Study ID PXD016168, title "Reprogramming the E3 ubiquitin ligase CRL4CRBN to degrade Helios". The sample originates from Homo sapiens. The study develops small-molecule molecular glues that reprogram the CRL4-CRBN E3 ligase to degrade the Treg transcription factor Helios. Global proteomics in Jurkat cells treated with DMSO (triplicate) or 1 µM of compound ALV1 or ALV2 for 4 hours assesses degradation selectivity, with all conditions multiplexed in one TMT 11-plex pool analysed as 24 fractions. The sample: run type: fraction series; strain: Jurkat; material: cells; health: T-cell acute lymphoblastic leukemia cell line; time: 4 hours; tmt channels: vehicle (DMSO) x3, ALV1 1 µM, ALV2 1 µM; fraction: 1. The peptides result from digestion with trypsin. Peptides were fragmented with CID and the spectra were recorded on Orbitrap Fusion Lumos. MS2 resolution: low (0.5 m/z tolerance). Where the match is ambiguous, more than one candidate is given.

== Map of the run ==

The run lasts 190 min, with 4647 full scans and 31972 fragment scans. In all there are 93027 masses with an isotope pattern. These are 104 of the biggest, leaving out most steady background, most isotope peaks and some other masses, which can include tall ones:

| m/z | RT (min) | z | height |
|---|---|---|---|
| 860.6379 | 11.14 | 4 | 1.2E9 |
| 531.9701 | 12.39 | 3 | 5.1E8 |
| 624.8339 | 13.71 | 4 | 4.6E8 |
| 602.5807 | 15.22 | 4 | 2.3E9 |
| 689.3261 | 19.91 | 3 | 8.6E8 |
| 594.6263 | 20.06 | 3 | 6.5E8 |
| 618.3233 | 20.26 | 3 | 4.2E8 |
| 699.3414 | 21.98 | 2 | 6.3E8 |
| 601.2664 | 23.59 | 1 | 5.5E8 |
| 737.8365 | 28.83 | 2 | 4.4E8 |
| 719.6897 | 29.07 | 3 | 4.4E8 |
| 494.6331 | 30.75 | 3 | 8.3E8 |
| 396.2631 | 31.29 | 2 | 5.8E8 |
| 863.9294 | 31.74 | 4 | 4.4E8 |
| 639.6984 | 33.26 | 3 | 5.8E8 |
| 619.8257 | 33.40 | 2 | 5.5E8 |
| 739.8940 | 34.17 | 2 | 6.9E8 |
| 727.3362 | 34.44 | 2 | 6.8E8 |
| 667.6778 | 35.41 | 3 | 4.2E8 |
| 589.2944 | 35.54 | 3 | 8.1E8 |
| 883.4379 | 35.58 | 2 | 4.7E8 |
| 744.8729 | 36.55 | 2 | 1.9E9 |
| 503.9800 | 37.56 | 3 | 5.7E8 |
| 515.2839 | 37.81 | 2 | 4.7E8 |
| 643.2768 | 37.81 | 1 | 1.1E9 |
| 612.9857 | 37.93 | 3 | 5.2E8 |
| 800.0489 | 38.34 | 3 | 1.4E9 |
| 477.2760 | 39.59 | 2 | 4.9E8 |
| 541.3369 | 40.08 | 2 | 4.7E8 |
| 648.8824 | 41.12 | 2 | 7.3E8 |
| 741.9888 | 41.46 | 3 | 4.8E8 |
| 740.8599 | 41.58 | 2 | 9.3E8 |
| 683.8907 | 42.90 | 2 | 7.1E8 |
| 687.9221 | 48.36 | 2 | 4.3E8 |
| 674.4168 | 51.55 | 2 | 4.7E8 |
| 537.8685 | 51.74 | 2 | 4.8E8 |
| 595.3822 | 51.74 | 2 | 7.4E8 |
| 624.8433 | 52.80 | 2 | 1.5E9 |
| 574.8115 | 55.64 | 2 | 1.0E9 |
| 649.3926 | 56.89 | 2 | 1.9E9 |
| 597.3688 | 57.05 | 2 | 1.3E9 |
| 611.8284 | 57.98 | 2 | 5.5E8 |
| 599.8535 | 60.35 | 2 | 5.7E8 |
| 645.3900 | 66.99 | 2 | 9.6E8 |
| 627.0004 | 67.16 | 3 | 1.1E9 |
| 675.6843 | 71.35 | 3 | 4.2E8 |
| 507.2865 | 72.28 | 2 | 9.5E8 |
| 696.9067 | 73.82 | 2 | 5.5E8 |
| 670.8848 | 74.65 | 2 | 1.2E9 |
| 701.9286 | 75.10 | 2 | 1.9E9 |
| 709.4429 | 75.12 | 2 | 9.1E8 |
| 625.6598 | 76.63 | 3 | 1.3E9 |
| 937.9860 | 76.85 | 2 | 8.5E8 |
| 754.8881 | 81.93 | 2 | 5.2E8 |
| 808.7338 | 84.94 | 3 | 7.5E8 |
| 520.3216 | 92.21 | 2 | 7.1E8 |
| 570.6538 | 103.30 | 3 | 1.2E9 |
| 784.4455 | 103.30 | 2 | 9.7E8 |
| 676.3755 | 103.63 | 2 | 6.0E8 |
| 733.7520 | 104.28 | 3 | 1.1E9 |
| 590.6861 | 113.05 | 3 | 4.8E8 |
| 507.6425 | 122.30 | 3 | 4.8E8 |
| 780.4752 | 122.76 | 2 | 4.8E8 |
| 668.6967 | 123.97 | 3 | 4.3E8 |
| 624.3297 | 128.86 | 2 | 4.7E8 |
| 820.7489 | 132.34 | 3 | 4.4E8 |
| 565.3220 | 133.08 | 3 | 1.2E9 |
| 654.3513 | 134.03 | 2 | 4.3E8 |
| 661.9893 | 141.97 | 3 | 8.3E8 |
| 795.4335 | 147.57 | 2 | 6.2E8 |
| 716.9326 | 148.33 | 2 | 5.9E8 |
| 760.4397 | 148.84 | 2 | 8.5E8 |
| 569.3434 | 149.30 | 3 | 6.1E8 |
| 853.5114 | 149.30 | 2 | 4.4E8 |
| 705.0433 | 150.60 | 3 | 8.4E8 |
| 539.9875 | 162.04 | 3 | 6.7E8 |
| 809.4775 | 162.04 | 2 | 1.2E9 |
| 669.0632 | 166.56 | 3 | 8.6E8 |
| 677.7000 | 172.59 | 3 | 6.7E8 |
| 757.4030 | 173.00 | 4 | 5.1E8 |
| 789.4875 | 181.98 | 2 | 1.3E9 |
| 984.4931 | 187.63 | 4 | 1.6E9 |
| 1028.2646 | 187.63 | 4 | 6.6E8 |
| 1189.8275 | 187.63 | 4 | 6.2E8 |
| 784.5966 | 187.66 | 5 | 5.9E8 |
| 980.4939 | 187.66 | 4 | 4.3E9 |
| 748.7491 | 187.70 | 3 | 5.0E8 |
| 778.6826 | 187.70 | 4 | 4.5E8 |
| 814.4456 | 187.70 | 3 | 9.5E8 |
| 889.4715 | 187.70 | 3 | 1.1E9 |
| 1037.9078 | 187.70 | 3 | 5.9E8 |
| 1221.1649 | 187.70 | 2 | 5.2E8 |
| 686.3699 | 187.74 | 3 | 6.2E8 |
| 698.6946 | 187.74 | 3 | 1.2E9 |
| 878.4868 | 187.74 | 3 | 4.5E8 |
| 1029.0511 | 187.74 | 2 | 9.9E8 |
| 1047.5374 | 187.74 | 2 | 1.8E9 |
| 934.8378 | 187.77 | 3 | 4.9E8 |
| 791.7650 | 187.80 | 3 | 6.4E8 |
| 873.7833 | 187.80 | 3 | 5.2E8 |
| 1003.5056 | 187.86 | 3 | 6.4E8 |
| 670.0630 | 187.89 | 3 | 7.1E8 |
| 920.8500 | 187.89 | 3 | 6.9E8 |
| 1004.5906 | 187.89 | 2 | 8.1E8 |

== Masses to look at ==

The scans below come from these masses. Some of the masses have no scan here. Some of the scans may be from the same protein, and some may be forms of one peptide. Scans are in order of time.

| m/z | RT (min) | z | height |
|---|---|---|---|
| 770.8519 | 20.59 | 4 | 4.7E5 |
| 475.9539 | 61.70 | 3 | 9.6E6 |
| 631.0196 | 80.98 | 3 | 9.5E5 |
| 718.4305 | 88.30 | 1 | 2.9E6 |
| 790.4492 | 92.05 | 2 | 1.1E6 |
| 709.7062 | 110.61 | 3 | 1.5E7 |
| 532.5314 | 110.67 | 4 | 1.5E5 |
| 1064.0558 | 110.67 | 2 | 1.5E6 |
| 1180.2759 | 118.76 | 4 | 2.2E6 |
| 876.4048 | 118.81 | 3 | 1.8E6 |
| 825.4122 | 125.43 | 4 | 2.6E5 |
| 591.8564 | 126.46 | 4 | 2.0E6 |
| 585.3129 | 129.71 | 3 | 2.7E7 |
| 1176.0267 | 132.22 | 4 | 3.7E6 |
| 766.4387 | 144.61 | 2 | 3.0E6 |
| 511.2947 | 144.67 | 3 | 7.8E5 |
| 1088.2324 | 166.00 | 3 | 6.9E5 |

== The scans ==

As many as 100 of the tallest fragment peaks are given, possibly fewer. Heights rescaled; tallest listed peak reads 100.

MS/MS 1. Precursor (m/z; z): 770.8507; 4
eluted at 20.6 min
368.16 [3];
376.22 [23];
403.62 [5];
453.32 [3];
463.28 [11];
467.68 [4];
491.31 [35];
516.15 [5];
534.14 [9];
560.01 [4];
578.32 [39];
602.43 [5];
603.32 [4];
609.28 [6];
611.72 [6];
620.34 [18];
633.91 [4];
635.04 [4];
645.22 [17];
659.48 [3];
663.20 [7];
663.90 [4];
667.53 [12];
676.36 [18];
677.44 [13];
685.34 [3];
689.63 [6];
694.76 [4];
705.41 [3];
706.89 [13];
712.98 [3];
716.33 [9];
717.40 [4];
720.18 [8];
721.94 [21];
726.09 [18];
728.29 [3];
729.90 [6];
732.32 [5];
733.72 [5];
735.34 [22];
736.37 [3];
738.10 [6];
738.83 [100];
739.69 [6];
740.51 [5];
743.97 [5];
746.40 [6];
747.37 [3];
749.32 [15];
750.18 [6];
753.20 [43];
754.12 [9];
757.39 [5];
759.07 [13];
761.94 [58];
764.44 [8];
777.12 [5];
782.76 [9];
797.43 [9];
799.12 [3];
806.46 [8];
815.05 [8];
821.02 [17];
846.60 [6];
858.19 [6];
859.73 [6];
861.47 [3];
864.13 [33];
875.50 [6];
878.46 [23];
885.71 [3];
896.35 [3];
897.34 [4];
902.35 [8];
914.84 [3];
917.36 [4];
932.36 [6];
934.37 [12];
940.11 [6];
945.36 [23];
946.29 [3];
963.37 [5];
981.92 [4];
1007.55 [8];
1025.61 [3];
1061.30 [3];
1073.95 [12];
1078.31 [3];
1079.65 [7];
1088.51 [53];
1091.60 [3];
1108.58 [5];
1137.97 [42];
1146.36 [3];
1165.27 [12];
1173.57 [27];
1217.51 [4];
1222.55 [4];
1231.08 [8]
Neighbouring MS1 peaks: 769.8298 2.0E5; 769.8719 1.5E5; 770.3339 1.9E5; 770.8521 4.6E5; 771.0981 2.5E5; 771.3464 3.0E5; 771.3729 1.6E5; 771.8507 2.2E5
Top candidate: unknown

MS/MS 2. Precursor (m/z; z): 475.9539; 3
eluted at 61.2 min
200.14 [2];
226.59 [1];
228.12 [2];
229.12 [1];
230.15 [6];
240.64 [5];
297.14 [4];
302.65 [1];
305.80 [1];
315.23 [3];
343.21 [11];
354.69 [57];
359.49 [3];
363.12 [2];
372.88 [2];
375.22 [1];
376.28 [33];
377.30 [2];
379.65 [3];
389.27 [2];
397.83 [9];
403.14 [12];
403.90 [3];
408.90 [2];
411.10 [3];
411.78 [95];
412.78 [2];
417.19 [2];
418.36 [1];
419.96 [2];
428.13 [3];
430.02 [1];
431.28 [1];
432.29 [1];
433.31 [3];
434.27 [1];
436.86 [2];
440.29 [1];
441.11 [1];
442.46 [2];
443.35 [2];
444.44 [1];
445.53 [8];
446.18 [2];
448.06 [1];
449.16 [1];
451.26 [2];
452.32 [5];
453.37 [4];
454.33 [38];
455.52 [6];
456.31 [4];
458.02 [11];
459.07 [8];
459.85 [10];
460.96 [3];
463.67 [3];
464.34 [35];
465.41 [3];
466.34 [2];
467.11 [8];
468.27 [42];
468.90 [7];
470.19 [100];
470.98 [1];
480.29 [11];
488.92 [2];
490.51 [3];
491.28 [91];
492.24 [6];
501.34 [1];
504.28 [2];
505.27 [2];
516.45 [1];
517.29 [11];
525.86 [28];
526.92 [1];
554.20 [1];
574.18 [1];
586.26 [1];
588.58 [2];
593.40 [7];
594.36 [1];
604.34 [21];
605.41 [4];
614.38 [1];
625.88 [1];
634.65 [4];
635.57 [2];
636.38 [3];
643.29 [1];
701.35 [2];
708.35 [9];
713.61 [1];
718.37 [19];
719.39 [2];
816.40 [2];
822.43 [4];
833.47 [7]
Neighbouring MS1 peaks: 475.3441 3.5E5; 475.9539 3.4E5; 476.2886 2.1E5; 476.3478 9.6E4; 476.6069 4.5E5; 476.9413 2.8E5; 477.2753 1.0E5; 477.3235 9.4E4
Top candidate: (tmt)-IHLDNLDK(tmt) [high]
Annotated peaks: 240.64 (b2²⁺), 315.23 (a1), 343.21 (b1), 354.69 (b4²⁺), 376.28 (y1), 377.30 (y1 iso1), 403.14 (b5-H2O²⁺ or b5-NH3²⁺), 411.78 (b5²⁺), 417.19 (y5²⁺), 452.32 (a2), 468.27 (b6²⁺), 470.19 (precursor-H2O³⁺), 480.29 (b2), 491.28 (y2), 492.24 (y2 iso1), 525.86 (b7²⁺), 593.40 (b3), 594.36 (b3 iso1), 604.34 (y3), 605.41 (y3 iso1), 708.35 (b4), 718.37 (y4), 719.39 (y4 iso1), 822.43 (b5), 833.47 (y5)

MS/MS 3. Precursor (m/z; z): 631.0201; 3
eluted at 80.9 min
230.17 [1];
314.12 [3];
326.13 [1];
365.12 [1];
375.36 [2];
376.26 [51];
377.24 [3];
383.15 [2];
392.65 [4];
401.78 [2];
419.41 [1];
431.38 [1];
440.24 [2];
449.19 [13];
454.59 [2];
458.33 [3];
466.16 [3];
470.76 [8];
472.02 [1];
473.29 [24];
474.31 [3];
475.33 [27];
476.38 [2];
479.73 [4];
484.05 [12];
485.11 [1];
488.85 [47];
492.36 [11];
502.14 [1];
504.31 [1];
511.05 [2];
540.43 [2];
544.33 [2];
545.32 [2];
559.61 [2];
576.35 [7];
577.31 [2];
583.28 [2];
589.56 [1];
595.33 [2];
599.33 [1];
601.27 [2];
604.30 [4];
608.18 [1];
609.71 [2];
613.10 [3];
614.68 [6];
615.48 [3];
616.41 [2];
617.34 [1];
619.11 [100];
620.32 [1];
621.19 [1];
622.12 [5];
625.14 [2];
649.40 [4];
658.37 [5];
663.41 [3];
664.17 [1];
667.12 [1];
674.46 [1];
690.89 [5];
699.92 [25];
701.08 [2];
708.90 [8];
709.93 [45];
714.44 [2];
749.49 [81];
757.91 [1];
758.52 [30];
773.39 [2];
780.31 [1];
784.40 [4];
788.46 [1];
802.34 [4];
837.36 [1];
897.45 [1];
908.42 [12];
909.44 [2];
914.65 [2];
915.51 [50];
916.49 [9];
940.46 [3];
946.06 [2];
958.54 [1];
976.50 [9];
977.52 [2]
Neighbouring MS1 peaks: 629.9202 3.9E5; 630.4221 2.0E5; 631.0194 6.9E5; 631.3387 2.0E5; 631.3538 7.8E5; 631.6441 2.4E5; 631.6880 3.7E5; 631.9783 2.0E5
Top candidate: (tmt)-DQDLTIPESSTVK(tmt) [high]
Annotated peaks: 376.26 (y1), 377.24 (y1 iso1), 449.19 (b6-H2O²⁺), 473.29 (b2), 474.31 (b2 iso1), 475.33 (y2), 476.38 (y2 iso1), 488.85 (y7²⁺), 545.32 (y8²⁺), 576.35 (y3), 577.31 (y3 iso1), 649.40 (b10-H2O²⁺), 658.37 (b10²⁺), 663.41 (y4), 699.92 (b11-H2O²⁺), 708.90 (b11²⁺), 709.93 (y11²⁺), 749.49 (b12-H2O²⁺), 758.52 (b12²⁺), 784.40 (b5-H2O), 802.34 (b5), 915.51 (b6), 916.49 (b6 iso1), 976.50 (y7), 977.52 (y7 iso1)

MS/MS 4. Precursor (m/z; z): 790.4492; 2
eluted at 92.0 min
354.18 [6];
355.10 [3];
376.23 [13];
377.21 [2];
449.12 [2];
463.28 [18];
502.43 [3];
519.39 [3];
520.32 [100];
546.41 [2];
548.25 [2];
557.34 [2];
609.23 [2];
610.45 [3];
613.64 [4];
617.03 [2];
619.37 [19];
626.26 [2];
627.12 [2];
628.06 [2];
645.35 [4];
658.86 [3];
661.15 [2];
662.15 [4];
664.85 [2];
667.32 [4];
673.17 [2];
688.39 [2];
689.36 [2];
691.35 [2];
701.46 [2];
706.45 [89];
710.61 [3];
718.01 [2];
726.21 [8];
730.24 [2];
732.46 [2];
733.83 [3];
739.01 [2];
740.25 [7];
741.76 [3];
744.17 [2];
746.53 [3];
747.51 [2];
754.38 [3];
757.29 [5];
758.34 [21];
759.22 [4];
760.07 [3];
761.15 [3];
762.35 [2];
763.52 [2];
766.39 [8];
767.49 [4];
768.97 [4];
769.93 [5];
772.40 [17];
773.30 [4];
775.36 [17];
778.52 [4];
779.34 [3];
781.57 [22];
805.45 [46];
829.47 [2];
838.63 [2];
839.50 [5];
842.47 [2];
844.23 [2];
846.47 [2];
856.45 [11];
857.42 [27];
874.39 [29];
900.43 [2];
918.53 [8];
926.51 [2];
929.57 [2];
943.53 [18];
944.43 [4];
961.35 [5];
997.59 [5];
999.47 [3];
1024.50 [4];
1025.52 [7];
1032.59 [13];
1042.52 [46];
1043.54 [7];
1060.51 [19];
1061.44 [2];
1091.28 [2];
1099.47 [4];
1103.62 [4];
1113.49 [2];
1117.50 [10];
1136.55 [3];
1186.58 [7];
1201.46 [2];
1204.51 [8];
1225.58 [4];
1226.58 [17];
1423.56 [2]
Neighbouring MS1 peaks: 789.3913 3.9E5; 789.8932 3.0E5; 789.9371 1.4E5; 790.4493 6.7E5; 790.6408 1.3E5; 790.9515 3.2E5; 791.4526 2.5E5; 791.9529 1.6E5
Top candidate: VFTEANLVSVGSK(tmt) [high]
Annotated peaks: 376.23 (y1), 377.21 (y1 iso1), 449.12 (a4), 463.28 (y2), 520.32 (y3), 548.25 (b5), 619.37 (y4), 667.32 (y11²⁺), 706.45 (y5), 757.29 (b7-H2O), 758.34 (b7-NH3), 759.22 (b7-NH3 iso1), 775.36 (b7), 781.57 (precursor-H2O²⁺), 805.45 (y6), 846.47 (a8), 856.45 (b8-H2O), 857.42 (b8-NH3), 874.39 (b8), 918.53 (y7), 943.53 (b9-H2O), 1032.59 (y8), 1042.52 (b10-H2O), 1060.51 (b10), 1061.44 (b10 iso1), 1099.47 (b11-H2O), 1103.62 (y9), 1117.50 (b11), 1186.58 (b12-H2O), 1204.51 (b12)

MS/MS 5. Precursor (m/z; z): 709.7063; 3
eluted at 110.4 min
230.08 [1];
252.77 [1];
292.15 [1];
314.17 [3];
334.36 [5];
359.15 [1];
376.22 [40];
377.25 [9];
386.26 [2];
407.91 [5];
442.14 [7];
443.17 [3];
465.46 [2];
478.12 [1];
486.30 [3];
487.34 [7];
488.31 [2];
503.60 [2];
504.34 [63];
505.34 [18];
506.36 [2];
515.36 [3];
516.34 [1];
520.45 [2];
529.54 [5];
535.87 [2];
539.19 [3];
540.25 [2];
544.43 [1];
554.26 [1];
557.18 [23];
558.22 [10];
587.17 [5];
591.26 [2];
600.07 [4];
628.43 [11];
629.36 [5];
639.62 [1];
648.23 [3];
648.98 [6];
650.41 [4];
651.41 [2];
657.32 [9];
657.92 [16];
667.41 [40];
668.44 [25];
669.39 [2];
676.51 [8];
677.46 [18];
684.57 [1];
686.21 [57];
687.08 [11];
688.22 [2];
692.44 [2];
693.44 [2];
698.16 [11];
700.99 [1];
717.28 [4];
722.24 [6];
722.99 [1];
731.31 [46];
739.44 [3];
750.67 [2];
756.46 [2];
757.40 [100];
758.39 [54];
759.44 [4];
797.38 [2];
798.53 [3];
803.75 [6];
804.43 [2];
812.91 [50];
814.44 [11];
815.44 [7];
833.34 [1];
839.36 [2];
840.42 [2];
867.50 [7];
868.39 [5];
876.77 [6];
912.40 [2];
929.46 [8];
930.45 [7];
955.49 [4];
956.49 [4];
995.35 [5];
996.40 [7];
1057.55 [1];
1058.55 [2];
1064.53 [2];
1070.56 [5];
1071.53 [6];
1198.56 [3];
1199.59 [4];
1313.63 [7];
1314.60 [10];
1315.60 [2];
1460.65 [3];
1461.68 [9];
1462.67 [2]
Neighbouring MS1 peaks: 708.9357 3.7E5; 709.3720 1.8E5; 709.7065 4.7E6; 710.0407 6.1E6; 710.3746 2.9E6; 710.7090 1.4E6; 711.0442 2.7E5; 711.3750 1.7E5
Top candidate: (tmt)-GVELEPTDQDFYQK(tmt) [high]
Annotated peaks: 334.36 (y3²⁺), 376.22 (y1), 377.25 (y1 iso1), 386.26 (b2), 486.30 (y2-H2O), 504.34 (y2), 505.34 (y2 iso1), 515.36 (b3), 516.34 (b3 iso1), 535.87 (b8²⁺), 628.43 (b4 or y8-H2O²⁺), 650.41 (y3-NH3), 651.41 (y3-NH3 iso1), 657.32 (b10²⁺), 667.41 (y3), 686.21 (y9²⁺), 731.31 (b11²⁺), 739.44 (b5-H2O), 757.40 (b5), 758.39 (b5 iso1), 814.44 (y4), 867.50 (b13-H2O²⁺), 929.46 (y5), 955.49 (b7), 1070.56 (b8), 1198.56 (b9), 1313.63 (b10), 1460.65 (b11)

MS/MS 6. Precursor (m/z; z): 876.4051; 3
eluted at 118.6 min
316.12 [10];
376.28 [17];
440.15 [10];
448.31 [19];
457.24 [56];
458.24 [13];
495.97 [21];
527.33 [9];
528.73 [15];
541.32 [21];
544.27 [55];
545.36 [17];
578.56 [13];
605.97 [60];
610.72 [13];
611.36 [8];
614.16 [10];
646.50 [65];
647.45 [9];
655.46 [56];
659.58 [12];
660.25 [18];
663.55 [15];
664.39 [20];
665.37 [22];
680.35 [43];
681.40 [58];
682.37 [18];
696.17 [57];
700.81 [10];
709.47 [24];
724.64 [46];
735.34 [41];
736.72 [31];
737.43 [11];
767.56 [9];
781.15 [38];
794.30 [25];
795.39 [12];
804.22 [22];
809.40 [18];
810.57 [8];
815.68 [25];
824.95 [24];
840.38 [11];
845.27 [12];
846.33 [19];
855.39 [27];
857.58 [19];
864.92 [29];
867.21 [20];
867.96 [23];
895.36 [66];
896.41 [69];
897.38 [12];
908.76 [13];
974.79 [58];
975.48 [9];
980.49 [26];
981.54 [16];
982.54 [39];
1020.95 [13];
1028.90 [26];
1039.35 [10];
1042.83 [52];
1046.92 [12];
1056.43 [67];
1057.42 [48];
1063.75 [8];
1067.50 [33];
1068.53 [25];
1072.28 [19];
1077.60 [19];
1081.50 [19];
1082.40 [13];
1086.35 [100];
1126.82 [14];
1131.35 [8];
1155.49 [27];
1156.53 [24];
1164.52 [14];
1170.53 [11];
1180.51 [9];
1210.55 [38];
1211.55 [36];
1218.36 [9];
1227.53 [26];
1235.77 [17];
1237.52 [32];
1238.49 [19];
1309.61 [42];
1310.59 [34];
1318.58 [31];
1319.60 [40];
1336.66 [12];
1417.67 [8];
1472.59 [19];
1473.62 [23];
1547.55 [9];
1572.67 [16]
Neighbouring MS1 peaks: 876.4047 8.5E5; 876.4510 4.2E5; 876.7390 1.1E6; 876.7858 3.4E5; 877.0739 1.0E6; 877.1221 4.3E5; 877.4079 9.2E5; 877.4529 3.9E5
Top candidate: (tmt)-AFSEAC(cam)WEVYVC(cam)SQHSPANR [high]
Annotated peaks: 448.31 (b2), 457.24 (y4), 458.24 (y4 iso1), 528.73 (y9²⁺), 544.27 (y5), 545.36 (y5 iso1), 578.56 (y10²⁺ or y14³⁺), 655.46 (y16³⁺ or b9²⁺), 660.25 (y11²⁺), 664.39 (b4), 681.40 (y6), 682.37 (y6 iso1), 709.47 (y12²⁺), 735.34 (b5), 736.72 (b10²⁺), 809.40 (y7), 810.57 (y7 iso1), 867.21 (y14²⁺), 895.36 (b6), 896.41 (y8), 897.38 (y8 iso1), 982.54 (y16²⁺), 1042.83 (b15²⁺), 1046.92 (y17²⁺), 1056.43 (y9), 1057.42 (y9 iso1), 1081.50 (b7), 1082.40 (b7 iso1), 1086.35 (b16²⁺), 1155.49 (y10), 1156.53 (y10 iso1), 1210.55 (b8), 1227.53 (b19²⁺), 1309.61 (b9), 1310.59 (b9 iso1), 1318.58 (y11), 1417.67 (y12), 1472.59 (b10)

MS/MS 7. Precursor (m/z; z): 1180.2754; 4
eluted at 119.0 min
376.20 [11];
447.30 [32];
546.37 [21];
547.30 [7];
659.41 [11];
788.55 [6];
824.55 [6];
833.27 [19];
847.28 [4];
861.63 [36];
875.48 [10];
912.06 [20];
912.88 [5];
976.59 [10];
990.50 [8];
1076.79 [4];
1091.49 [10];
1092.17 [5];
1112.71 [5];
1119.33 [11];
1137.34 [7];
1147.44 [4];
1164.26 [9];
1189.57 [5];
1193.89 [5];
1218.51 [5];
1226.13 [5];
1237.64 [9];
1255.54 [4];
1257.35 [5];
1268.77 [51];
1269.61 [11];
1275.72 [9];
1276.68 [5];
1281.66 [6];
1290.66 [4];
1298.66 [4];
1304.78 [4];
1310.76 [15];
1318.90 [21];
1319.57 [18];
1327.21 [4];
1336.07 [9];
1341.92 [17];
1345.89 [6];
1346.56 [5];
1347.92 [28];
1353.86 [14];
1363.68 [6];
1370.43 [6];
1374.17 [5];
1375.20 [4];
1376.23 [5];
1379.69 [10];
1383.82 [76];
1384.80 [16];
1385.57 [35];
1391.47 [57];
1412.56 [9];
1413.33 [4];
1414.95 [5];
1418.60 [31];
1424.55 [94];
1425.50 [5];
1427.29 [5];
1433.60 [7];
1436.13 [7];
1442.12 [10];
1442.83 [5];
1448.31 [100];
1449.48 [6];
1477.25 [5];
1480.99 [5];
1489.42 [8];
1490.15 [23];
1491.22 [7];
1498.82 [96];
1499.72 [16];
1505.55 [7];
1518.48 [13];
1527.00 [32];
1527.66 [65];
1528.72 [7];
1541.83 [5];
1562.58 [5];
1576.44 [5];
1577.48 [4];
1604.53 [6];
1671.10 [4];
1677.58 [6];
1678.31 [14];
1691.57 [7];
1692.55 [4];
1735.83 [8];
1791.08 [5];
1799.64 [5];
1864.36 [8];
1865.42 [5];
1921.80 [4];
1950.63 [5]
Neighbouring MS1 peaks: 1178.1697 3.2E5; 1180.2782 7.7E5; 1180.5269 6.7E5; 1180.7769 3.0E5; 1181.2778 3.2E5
Top candidate: (tmt)-LWGDDDEEEDEEEEDNK(tmt)TEETGPGM(ox)DEEDSELVAK(tmt) as its M+1 isotope [fairly high]
Annotated peaks: 376.20 (y1), 447.30 (y2), 546.37 (y3), 547.30 (y3 iso1), 659.41 (y4), 788.55 (y5), 833.27 (y13²⁺), 861.63 (y14²⁺), 875.48 (y6), 912.06 (y15²⁺), 976.59 (y16²⁺), 990.50 (y7), 1091.49 (y18²⁺), 1119.33 (y8), 1189.57 (b8), 1268.77 (b17²⁺), 1319.57 (b18²⁺), 1327.21 (y20²⁺), 1363.68 (y10), 1383.82 (b19²⁺), 1433.60 (b10), 1448.31 (b20²⁺), 1498.82 (b21²⁺), 1527.00 (b22²⁺), 1562.58 (b11), 1799.64 (b27²⁺), 1864.36 (b28²⁺)

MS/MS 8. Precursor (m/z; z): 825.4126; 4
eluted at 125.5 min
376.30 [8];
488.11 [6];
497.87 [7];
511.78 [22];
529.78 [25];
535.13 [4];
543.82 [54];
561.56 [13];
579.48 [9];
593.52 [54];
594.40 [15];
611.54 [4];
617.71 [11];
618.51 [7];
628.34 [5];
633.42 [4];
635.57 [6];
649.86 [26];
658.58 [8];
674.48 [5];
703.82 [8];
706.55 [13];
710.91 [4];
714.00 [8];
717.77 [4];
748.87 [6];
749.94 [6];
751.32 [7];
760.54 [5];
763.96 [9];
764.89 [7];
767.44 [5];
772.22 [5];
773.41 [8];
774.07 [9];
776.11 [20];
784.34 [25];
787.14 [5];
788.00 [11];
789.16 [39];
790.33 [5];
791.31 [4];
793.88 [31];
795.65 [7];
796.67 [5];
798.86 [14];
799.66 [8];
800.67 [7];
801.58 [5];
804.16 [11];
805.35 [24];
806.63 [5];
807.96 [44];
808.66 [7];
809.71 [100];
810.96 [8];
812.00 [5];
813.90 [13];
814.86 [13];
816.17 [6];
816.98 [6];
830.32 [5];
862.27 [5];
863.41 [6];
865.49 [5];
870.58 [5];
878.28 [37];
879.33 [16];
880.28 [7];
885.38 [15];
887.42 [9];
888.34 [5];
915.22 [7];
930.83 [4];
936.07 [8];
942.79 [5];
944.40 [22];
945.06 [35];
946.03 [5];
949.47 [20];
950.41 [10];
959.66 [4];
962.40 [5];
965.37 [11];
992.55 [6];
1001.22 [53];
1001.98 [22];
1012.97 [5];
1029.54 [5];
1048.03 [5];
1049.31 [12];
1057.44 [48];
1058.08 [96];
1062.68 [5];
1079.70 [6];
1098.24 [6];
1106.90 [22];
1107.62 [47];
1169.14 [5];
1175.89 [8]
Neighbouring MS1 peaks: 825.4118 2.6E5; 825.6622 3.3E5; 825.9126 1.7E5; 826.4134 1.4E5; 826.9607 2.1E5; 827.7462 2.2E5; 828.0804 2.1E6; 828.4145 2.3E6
Top candidate: (tmt)-EEM(ox)QDAHVILNDITEEC(cam)RPPSSLITR [high]
Annotated peaks: 488.11 (b2), 543.82 (b7²⁺), 593.52 (b8²⁺), 649.86 (b9²⁺), 706.55 (b10²⁺), 784.34 (y20³⁺), 807.96 (y21³⁺), 870.58 (y8), 878.28 (b5), 879.33 (b5 iso1), 887.42 (y15²⁺), 944.40 (y16²⁺), 949.47 (b6), 950.41 (b6 iso1), 1001.22 (y17²⁺), 1057.44 (y18²⁺ or b16²⁺), 1175.89 (y20²⁺)

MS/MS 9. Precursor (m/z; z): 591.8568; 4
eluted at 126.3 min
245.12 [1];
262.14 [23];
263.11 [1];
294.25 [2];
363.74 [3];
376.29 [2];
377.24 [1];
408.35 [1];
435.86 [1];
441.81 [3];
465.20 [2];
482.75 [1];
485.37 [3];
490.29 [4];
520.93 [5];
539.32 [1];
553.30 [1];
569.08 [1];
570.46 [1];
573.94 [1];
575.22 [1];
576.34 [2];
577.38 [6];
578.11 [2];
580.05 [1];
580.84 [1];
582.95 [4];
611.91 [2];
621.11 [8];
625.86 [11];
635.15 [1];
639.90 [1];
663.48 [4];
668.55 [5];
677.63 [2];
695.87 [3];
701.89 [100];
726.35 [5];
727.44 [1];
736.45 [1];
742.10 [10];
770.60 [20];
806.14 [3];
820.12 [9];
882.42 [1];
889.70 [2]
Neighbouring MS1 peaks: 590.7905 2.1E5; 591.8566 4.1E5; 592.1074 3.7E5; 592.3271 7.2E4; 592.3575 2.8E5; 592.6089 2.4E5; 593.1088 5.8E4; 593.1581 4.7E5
Top candidate: (tmt)-K(tmt)PVSVAISLEGVHVIDSR [high]
Annotated peaks: 262.14 (y2), 294.25 (b1²⁺), 363.74 (y6²⁺), 441.81 (y8²⁺), 485.37 (b5²⁺), 490.29 (y4), 520.93 (b6²⁺), 577.38 (b7²⁺), 621.11 (b8²⁺), 625.86 (b14³⁺), 668.55 (b9-H2O²⁺), 677.63 (b9²⁺), 701.89 (b16³⁺), 726.35 (y6), 727.44 (y6 iso1), 742.10 (b10²⁺), 770.60 (b11²⁺), 820.12 (b12²⁺)

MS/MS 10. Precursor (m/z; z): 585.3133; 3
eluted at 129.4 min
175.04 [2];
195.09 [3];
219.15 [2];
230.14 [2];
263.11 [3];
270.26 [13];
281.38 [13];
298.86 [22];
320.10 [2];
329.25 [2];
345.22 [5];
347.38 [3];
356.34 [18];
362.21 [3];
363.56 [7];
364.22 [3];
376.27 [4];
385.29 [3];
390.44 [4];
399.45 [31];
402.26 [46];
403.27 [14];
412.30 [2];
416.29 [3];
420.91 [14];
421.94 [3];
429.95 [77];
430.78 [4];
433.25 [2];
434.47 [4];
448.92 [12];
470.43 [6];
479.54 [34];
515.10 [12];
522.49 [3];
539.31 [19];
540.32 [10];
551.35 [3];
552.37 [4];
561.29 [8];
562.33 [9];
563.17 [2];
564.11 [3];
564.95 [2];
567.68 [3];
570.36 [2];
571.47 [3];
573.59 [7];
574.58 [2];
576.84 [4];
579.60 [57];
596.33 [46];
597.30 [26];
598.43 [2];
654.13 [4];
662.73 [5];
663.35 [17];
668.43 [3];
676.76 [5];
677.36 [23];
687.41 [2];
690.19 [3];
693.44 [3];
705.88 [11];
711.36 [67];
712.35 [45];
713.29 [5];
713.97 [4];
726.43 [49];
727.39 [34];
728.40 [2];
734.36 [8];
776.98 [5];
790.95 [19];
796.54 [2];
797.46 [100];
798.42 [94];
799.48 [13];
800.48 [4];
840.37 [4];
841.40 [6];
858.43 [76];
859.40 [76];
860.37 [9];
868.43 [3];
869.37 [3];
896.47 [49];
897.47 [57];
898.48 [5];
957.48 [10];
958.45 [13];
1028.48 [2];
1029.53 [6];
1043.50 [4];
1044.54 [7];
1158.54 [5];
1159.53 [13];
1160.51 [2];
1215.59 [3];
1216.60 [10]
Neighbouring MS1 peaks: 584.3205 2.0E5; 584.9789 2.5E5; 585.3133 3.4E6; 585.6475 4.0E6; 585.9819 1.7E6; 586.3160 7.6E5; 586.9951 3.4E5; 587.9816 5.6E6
Top candidate: (tmt)-VSYFAVFDGHGGIR [high]
Annotated peaks: 175.04 (y1), 270.26 (y5²⁺ or y2-H2O), 298.86 (y6²⁺), 329.25 (b1), 345.22 (y3), 356.34 (y7²⁺), 399.45 (b5²⁺), 402.26 (y4), 403.27 (y4 iso1), 416.29 (b2), 420.91 (y8-H2O²⁺), 429.95 (y8²⁺), 448.92 (b6²⁺), 479.54 (y9²⁺), 515.10 (y10²⁺), 539.31 (y5), 551.35 (a3), 561.29 (b3-H2O), 562.33 (b3-NH3), 563.17 (b3-NH3 iso1), 596.33 (y6), 711.36 (y7), 726.43 (b4), 734.36 (b12²⁺), 797.46 (b5), 841.40 (y8-NH3), 858.43 (y8), 896.47 (b6), 957.48 (y9), 1028.48 (y10), 1043.50 (b7), 1215.59 (b9)

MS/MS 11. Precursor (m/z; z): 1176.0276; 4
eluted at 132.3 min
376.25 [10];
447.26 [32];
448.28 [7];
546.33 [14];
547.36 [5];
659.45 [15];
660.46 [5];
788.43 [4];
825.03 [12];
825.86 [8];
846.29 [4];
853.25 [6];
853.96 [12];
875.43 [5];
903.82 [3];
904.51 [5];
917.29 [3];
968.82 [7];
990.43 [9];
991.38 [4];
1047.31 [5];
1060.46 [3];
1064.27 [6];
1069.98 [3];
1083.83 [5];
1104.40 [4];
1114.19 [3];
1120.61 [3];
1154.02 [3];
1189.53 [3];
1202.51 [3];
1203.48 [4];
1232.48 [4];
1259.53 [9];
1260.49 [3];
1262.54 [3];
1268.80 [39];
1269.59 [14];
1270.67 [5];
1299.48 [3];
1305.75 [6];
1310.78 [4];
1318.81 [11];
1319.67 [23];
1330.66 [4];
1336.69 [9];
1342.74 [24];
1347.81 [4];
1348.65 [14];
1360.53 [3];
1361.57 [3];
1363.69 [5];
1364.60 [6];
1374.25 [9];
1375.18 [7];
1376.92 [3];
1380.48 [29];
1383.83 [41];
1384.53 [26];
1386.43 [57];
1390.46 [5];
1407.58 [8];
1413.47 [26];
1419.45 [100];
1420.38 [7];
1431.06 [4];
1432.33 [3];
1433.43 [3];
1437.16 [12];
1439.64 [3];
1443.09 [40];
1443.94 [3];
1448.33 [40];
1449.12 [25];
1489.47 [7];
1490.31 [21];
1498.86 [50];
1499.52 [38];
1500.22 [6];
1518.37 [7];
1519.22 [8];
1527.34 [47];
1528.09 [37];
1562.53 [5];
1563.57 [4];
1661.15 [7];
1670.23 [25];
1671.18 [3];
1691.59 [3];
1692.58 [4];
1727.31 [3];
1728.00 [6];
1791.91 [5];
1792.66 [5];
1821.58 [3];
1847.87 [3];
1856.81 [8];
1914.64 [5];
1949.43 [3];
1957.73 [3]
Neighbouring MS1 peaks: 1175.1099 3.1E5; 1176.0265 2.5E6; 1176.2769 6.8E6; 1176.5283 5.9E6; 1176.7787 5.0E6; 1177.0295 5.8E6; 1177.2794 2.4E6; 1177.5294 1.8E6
Top candidate: (tmt)-LWGDDDEEEDEEEEDNK(tmt)TEETGPGMDEEDSELVAK(tmt) [high]
Annotated peaks: 376.25 (y1), 447.26 (y2), 448.28 (y2 iso1), 546.33 (y3), 547.36 (y3 iso1), 659.45 (y4), 660.46 (y4 iso1), 788.43 (y5), 825.03 (y13²⁺), 875.43 (y6), 990.43 (y7), 991.38 (y7 iso1), 1060.46 (b7), 1189.53 (b8), 1259.53 (b17-H2O²⁺), 1268.80 (b17²⁺), 1363.69 (y10), 1376.92 (y21²⁺), 1383.83 (b19²⁺), 1448.33 (b20²⁺), 1498.86 (b21²⁺), 1527.34 (b22²⁺), 1562.53 (b11), 1563.57 (b11 iso1), 1691.59 (b12), 1692.58 (b12 iso1), 1727.31 (b26²⁺), 1791.91 (b27²⁺)

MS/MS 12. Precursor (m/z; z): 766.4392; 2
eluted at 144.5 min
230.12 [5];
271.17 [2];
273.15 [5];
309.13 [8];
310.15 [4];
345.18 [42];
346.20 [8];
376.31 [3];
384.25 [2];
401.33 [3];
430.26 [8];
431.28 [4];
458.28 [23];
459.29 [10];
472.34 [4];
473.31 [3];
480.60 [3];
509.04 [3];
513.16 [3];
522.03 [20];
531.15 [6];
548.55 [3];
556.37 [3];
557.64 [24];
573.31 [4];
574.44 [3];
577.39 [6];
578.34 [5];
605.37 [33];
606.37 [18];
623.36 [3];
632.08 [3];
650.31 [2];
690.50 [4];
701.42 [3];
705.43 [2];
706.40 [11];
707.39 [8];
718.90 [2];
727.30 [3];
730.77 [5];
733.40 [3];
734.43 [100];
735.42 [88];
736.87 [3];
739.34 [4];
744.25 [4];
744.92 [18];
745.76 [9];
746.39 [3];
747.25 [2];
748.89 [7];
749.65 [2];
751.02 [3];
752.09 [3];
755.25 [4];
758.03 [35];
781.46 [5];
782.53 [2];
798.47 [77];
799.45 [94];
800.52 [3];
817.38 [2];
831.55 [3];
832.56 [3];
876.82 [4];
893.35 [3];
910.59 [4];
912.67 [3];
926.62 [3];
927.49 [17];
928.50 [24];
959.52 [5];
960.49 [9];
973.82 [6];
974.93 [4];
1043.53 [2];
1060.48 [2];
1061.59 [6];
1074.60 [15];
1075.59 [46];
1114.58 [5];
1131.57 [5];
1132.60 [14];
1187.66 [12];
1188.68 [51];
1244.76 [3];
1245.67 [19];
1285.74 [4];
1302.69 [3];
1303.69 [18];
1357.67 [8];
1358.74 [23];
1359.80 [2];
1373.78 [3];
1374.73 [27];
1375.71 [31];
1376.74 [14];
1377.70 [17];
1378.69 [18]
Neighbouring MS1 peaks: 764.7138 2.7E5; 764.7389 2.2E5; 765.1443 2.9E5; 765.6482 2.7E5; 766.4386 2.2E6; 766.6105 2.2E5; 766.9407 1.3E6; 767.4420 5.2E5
Top candidate: (tmt)-DLFEPQTALLR [high]
Annotated peaks: 271.17 (y2-NH3), 345.18 (b1), 384.25 (y3-NH3), 401.33 (y3), 430.26 (a2), 458.28 (b2), 472.34 (y4), 556.37 (y5-NH3), 573.31 (y5), 577.39 (a3), 605.37 (b3), 701.42 (y6), 706.40 (a4), 734.43 (b4), 781.46 (y7-NH3), 782.53 (y7-NH3 iso1), 798.47 (y7), 831.55 (b5), 910.59 (y8-NH3), 927.49 (y8), 959.52 (b6), 1043.53 (b7-NH3), 1060.48 (b7), 1074.60 (y9), 1114.58 (b8-NH3), 1131.57 (b8), 1187.66 (y10), 1244.76 (b9), 1357.67 (b10)

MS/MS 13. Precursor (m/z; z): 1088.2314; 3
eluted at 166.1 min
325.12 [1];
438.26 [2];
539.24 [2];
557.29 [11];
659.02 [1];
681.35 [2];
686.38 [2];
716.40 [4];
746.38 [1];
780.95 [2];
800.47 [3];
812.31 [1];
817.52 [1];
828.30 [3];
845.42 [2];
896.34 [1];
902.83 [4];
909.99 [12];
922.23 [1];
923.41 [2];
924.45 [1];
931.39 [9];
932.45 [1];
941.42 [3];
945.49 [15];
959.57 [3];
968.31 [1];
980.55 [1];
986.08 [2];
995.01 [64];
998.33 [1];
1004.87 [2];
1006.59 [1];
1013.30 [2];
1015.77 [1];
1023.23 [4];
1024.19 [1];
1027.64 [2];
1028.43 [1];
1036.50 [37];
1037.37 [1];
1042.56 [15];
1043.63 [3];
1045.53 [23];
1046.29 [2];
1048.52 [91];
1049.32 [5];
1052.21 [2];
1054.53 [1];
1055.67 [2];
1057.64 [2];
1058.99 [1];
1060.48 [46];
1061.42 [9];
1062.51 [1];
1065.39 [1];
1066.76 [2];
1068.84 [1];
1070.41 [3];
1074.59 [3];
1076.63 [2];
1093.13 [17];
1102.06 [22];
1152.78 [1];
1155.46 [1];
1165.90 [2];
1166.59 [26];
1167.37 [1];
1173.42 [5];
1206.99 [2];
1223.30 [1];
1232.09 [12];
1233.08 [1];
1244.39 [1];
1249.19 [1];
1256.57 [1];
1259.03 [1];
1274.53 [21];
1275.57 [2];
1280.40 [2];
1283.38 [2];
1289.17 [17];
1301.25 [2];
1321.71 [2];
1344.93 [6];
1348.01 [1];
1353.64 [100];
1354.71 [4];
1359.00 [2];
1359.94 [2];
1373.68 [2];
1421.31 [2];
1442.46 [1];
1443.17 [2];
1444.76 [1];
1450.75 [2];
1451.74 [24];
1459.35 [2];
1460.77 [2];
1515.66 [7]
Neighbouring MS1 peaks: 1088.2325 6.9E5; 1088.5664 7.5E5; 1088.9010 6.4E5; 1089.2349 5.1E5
Top candidate: (tmt)-LSQTSNVDK(tmt)EEEAVTIEMNEPVQLT [high]
Annotated peaks: 557.29 (y5), 716.40 (b9²⁺), 780.95 (b10²⁺), 800.47 (y7), 909.99 (b12²⁺), 931.39 (y8), 932.45 (y8 iso1), 941.42 (b7-H2O), 945.49 (b13²⁺), 959.57 (b7), 986.08 (b14-H2O²⁺), 995.01 (b14²⁺), 1036.50 (b15-H2O²⁺), 1045.53 (b15²⁺), 1060.48 (y9), 1061.42 (y9 iso1), 1074.59 (b8), 1093.13 (b16-H2O²⁺), 1102.06 (b16²⁺), 1166.59 (b17²⁺), 1173.42 (y10), 1232.09 (b18²⁺), 1274.53 (y11), 1275.57 (y11 iso1), 1289.17 (b19²⁺), 1353.64 (b20²⁺ or y22²⁺), 1373.68 (y12), 1451.74 (b22²⁺ or y24-H2O²⁺), 1460.77 (y24²⁺), 1515.66 (b23²⁺)

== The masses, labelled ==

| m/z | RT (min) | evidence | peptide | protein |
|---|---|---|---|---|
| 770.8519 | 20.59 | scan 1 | not assigned | - |
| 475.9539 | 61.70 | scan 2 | (tmt)-IHLDNLDK(tmt) | MDN1 |
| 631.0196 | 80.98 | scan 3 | (tmt)-DQDLTIPESSTVK(tmt) | a variant or close relative of GLYR1 |
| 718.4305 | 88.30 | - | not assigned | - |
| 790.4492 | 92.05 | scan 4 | VFTEANLVSVGSK(tmt) | MDN1 |
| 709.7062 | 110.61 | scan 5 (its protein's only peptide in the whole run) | (tmt)-GVELEPTDQDFYQK(tmt) | GRK6 (rests on one peptide) |
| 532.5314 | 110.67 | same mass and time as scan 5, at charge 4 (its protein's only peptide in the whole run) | (tmt)-GVELEPTDQDFYQK(tmt) | GRK6 (rests on one peptide) |
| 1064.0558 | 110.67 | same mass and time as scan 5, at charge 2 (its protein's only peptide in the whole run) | (tmt)-GVELEPTDQDFYQK(tmt) | GRK6 (rests on one peptide) |
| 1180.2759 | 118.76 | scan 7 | (tmt)-LWGDDDEEEDEEEEDNK(tmt)TEETGPGM(ox)DEEDSELVAK(tmt) as its M+1 isotope | MDN1 |
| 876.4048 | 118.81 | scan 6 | (tmt)-AFSEAC(cam)WEVYVC(cam)SQHSPANR | MDN1 |
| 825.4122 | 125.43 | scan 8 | (tmt)-EEM(ox)QDAHVILNDITEEC(cam)RPPSSLITR | ILKAP |
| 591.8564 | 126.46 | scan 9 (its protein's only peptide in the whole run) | (tmt)-K(tmt)PVSVAISLEGVHVIDSR | FRMD8 (rests on one peptide) |
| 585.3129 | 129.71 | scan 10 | (tmt)-VSYFAVFDGHGGIR | ILKAP |
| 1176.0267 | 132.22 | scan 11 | (tmt)-LWGDDDEEEDEEEEDNK(tmt)TEETGPGMDEEDSELVAK(tmt) | MDN1 |
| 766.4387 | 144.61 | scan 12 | (tmt)-DLFEPQTALLR | MED23 |
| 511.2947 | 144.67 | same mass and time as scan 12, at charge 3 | (tmt)-DLFEPQTALLR | MED23 |
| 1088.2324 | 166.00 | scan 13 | (tmt)-LSQTSNVDK(tmt)EEEAVTIEMNEPVQLT | PCNA |

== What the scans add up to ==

- Scans 2, 4, 6, 7 and 11: 4 peptides of Midasin (MDN1, Q9NU22). These scans cover residues 471-478, 2386-2405, 2644-2656 and 4778-4812 of its 5596 residues.
- Scans 8 and 10: 2 peptides of Integrin-linked kinase-associated serine/threonine phosphatase 2C (ILKAP, Q9H0C8). These scans cover residues 119-158 of its 392 residues.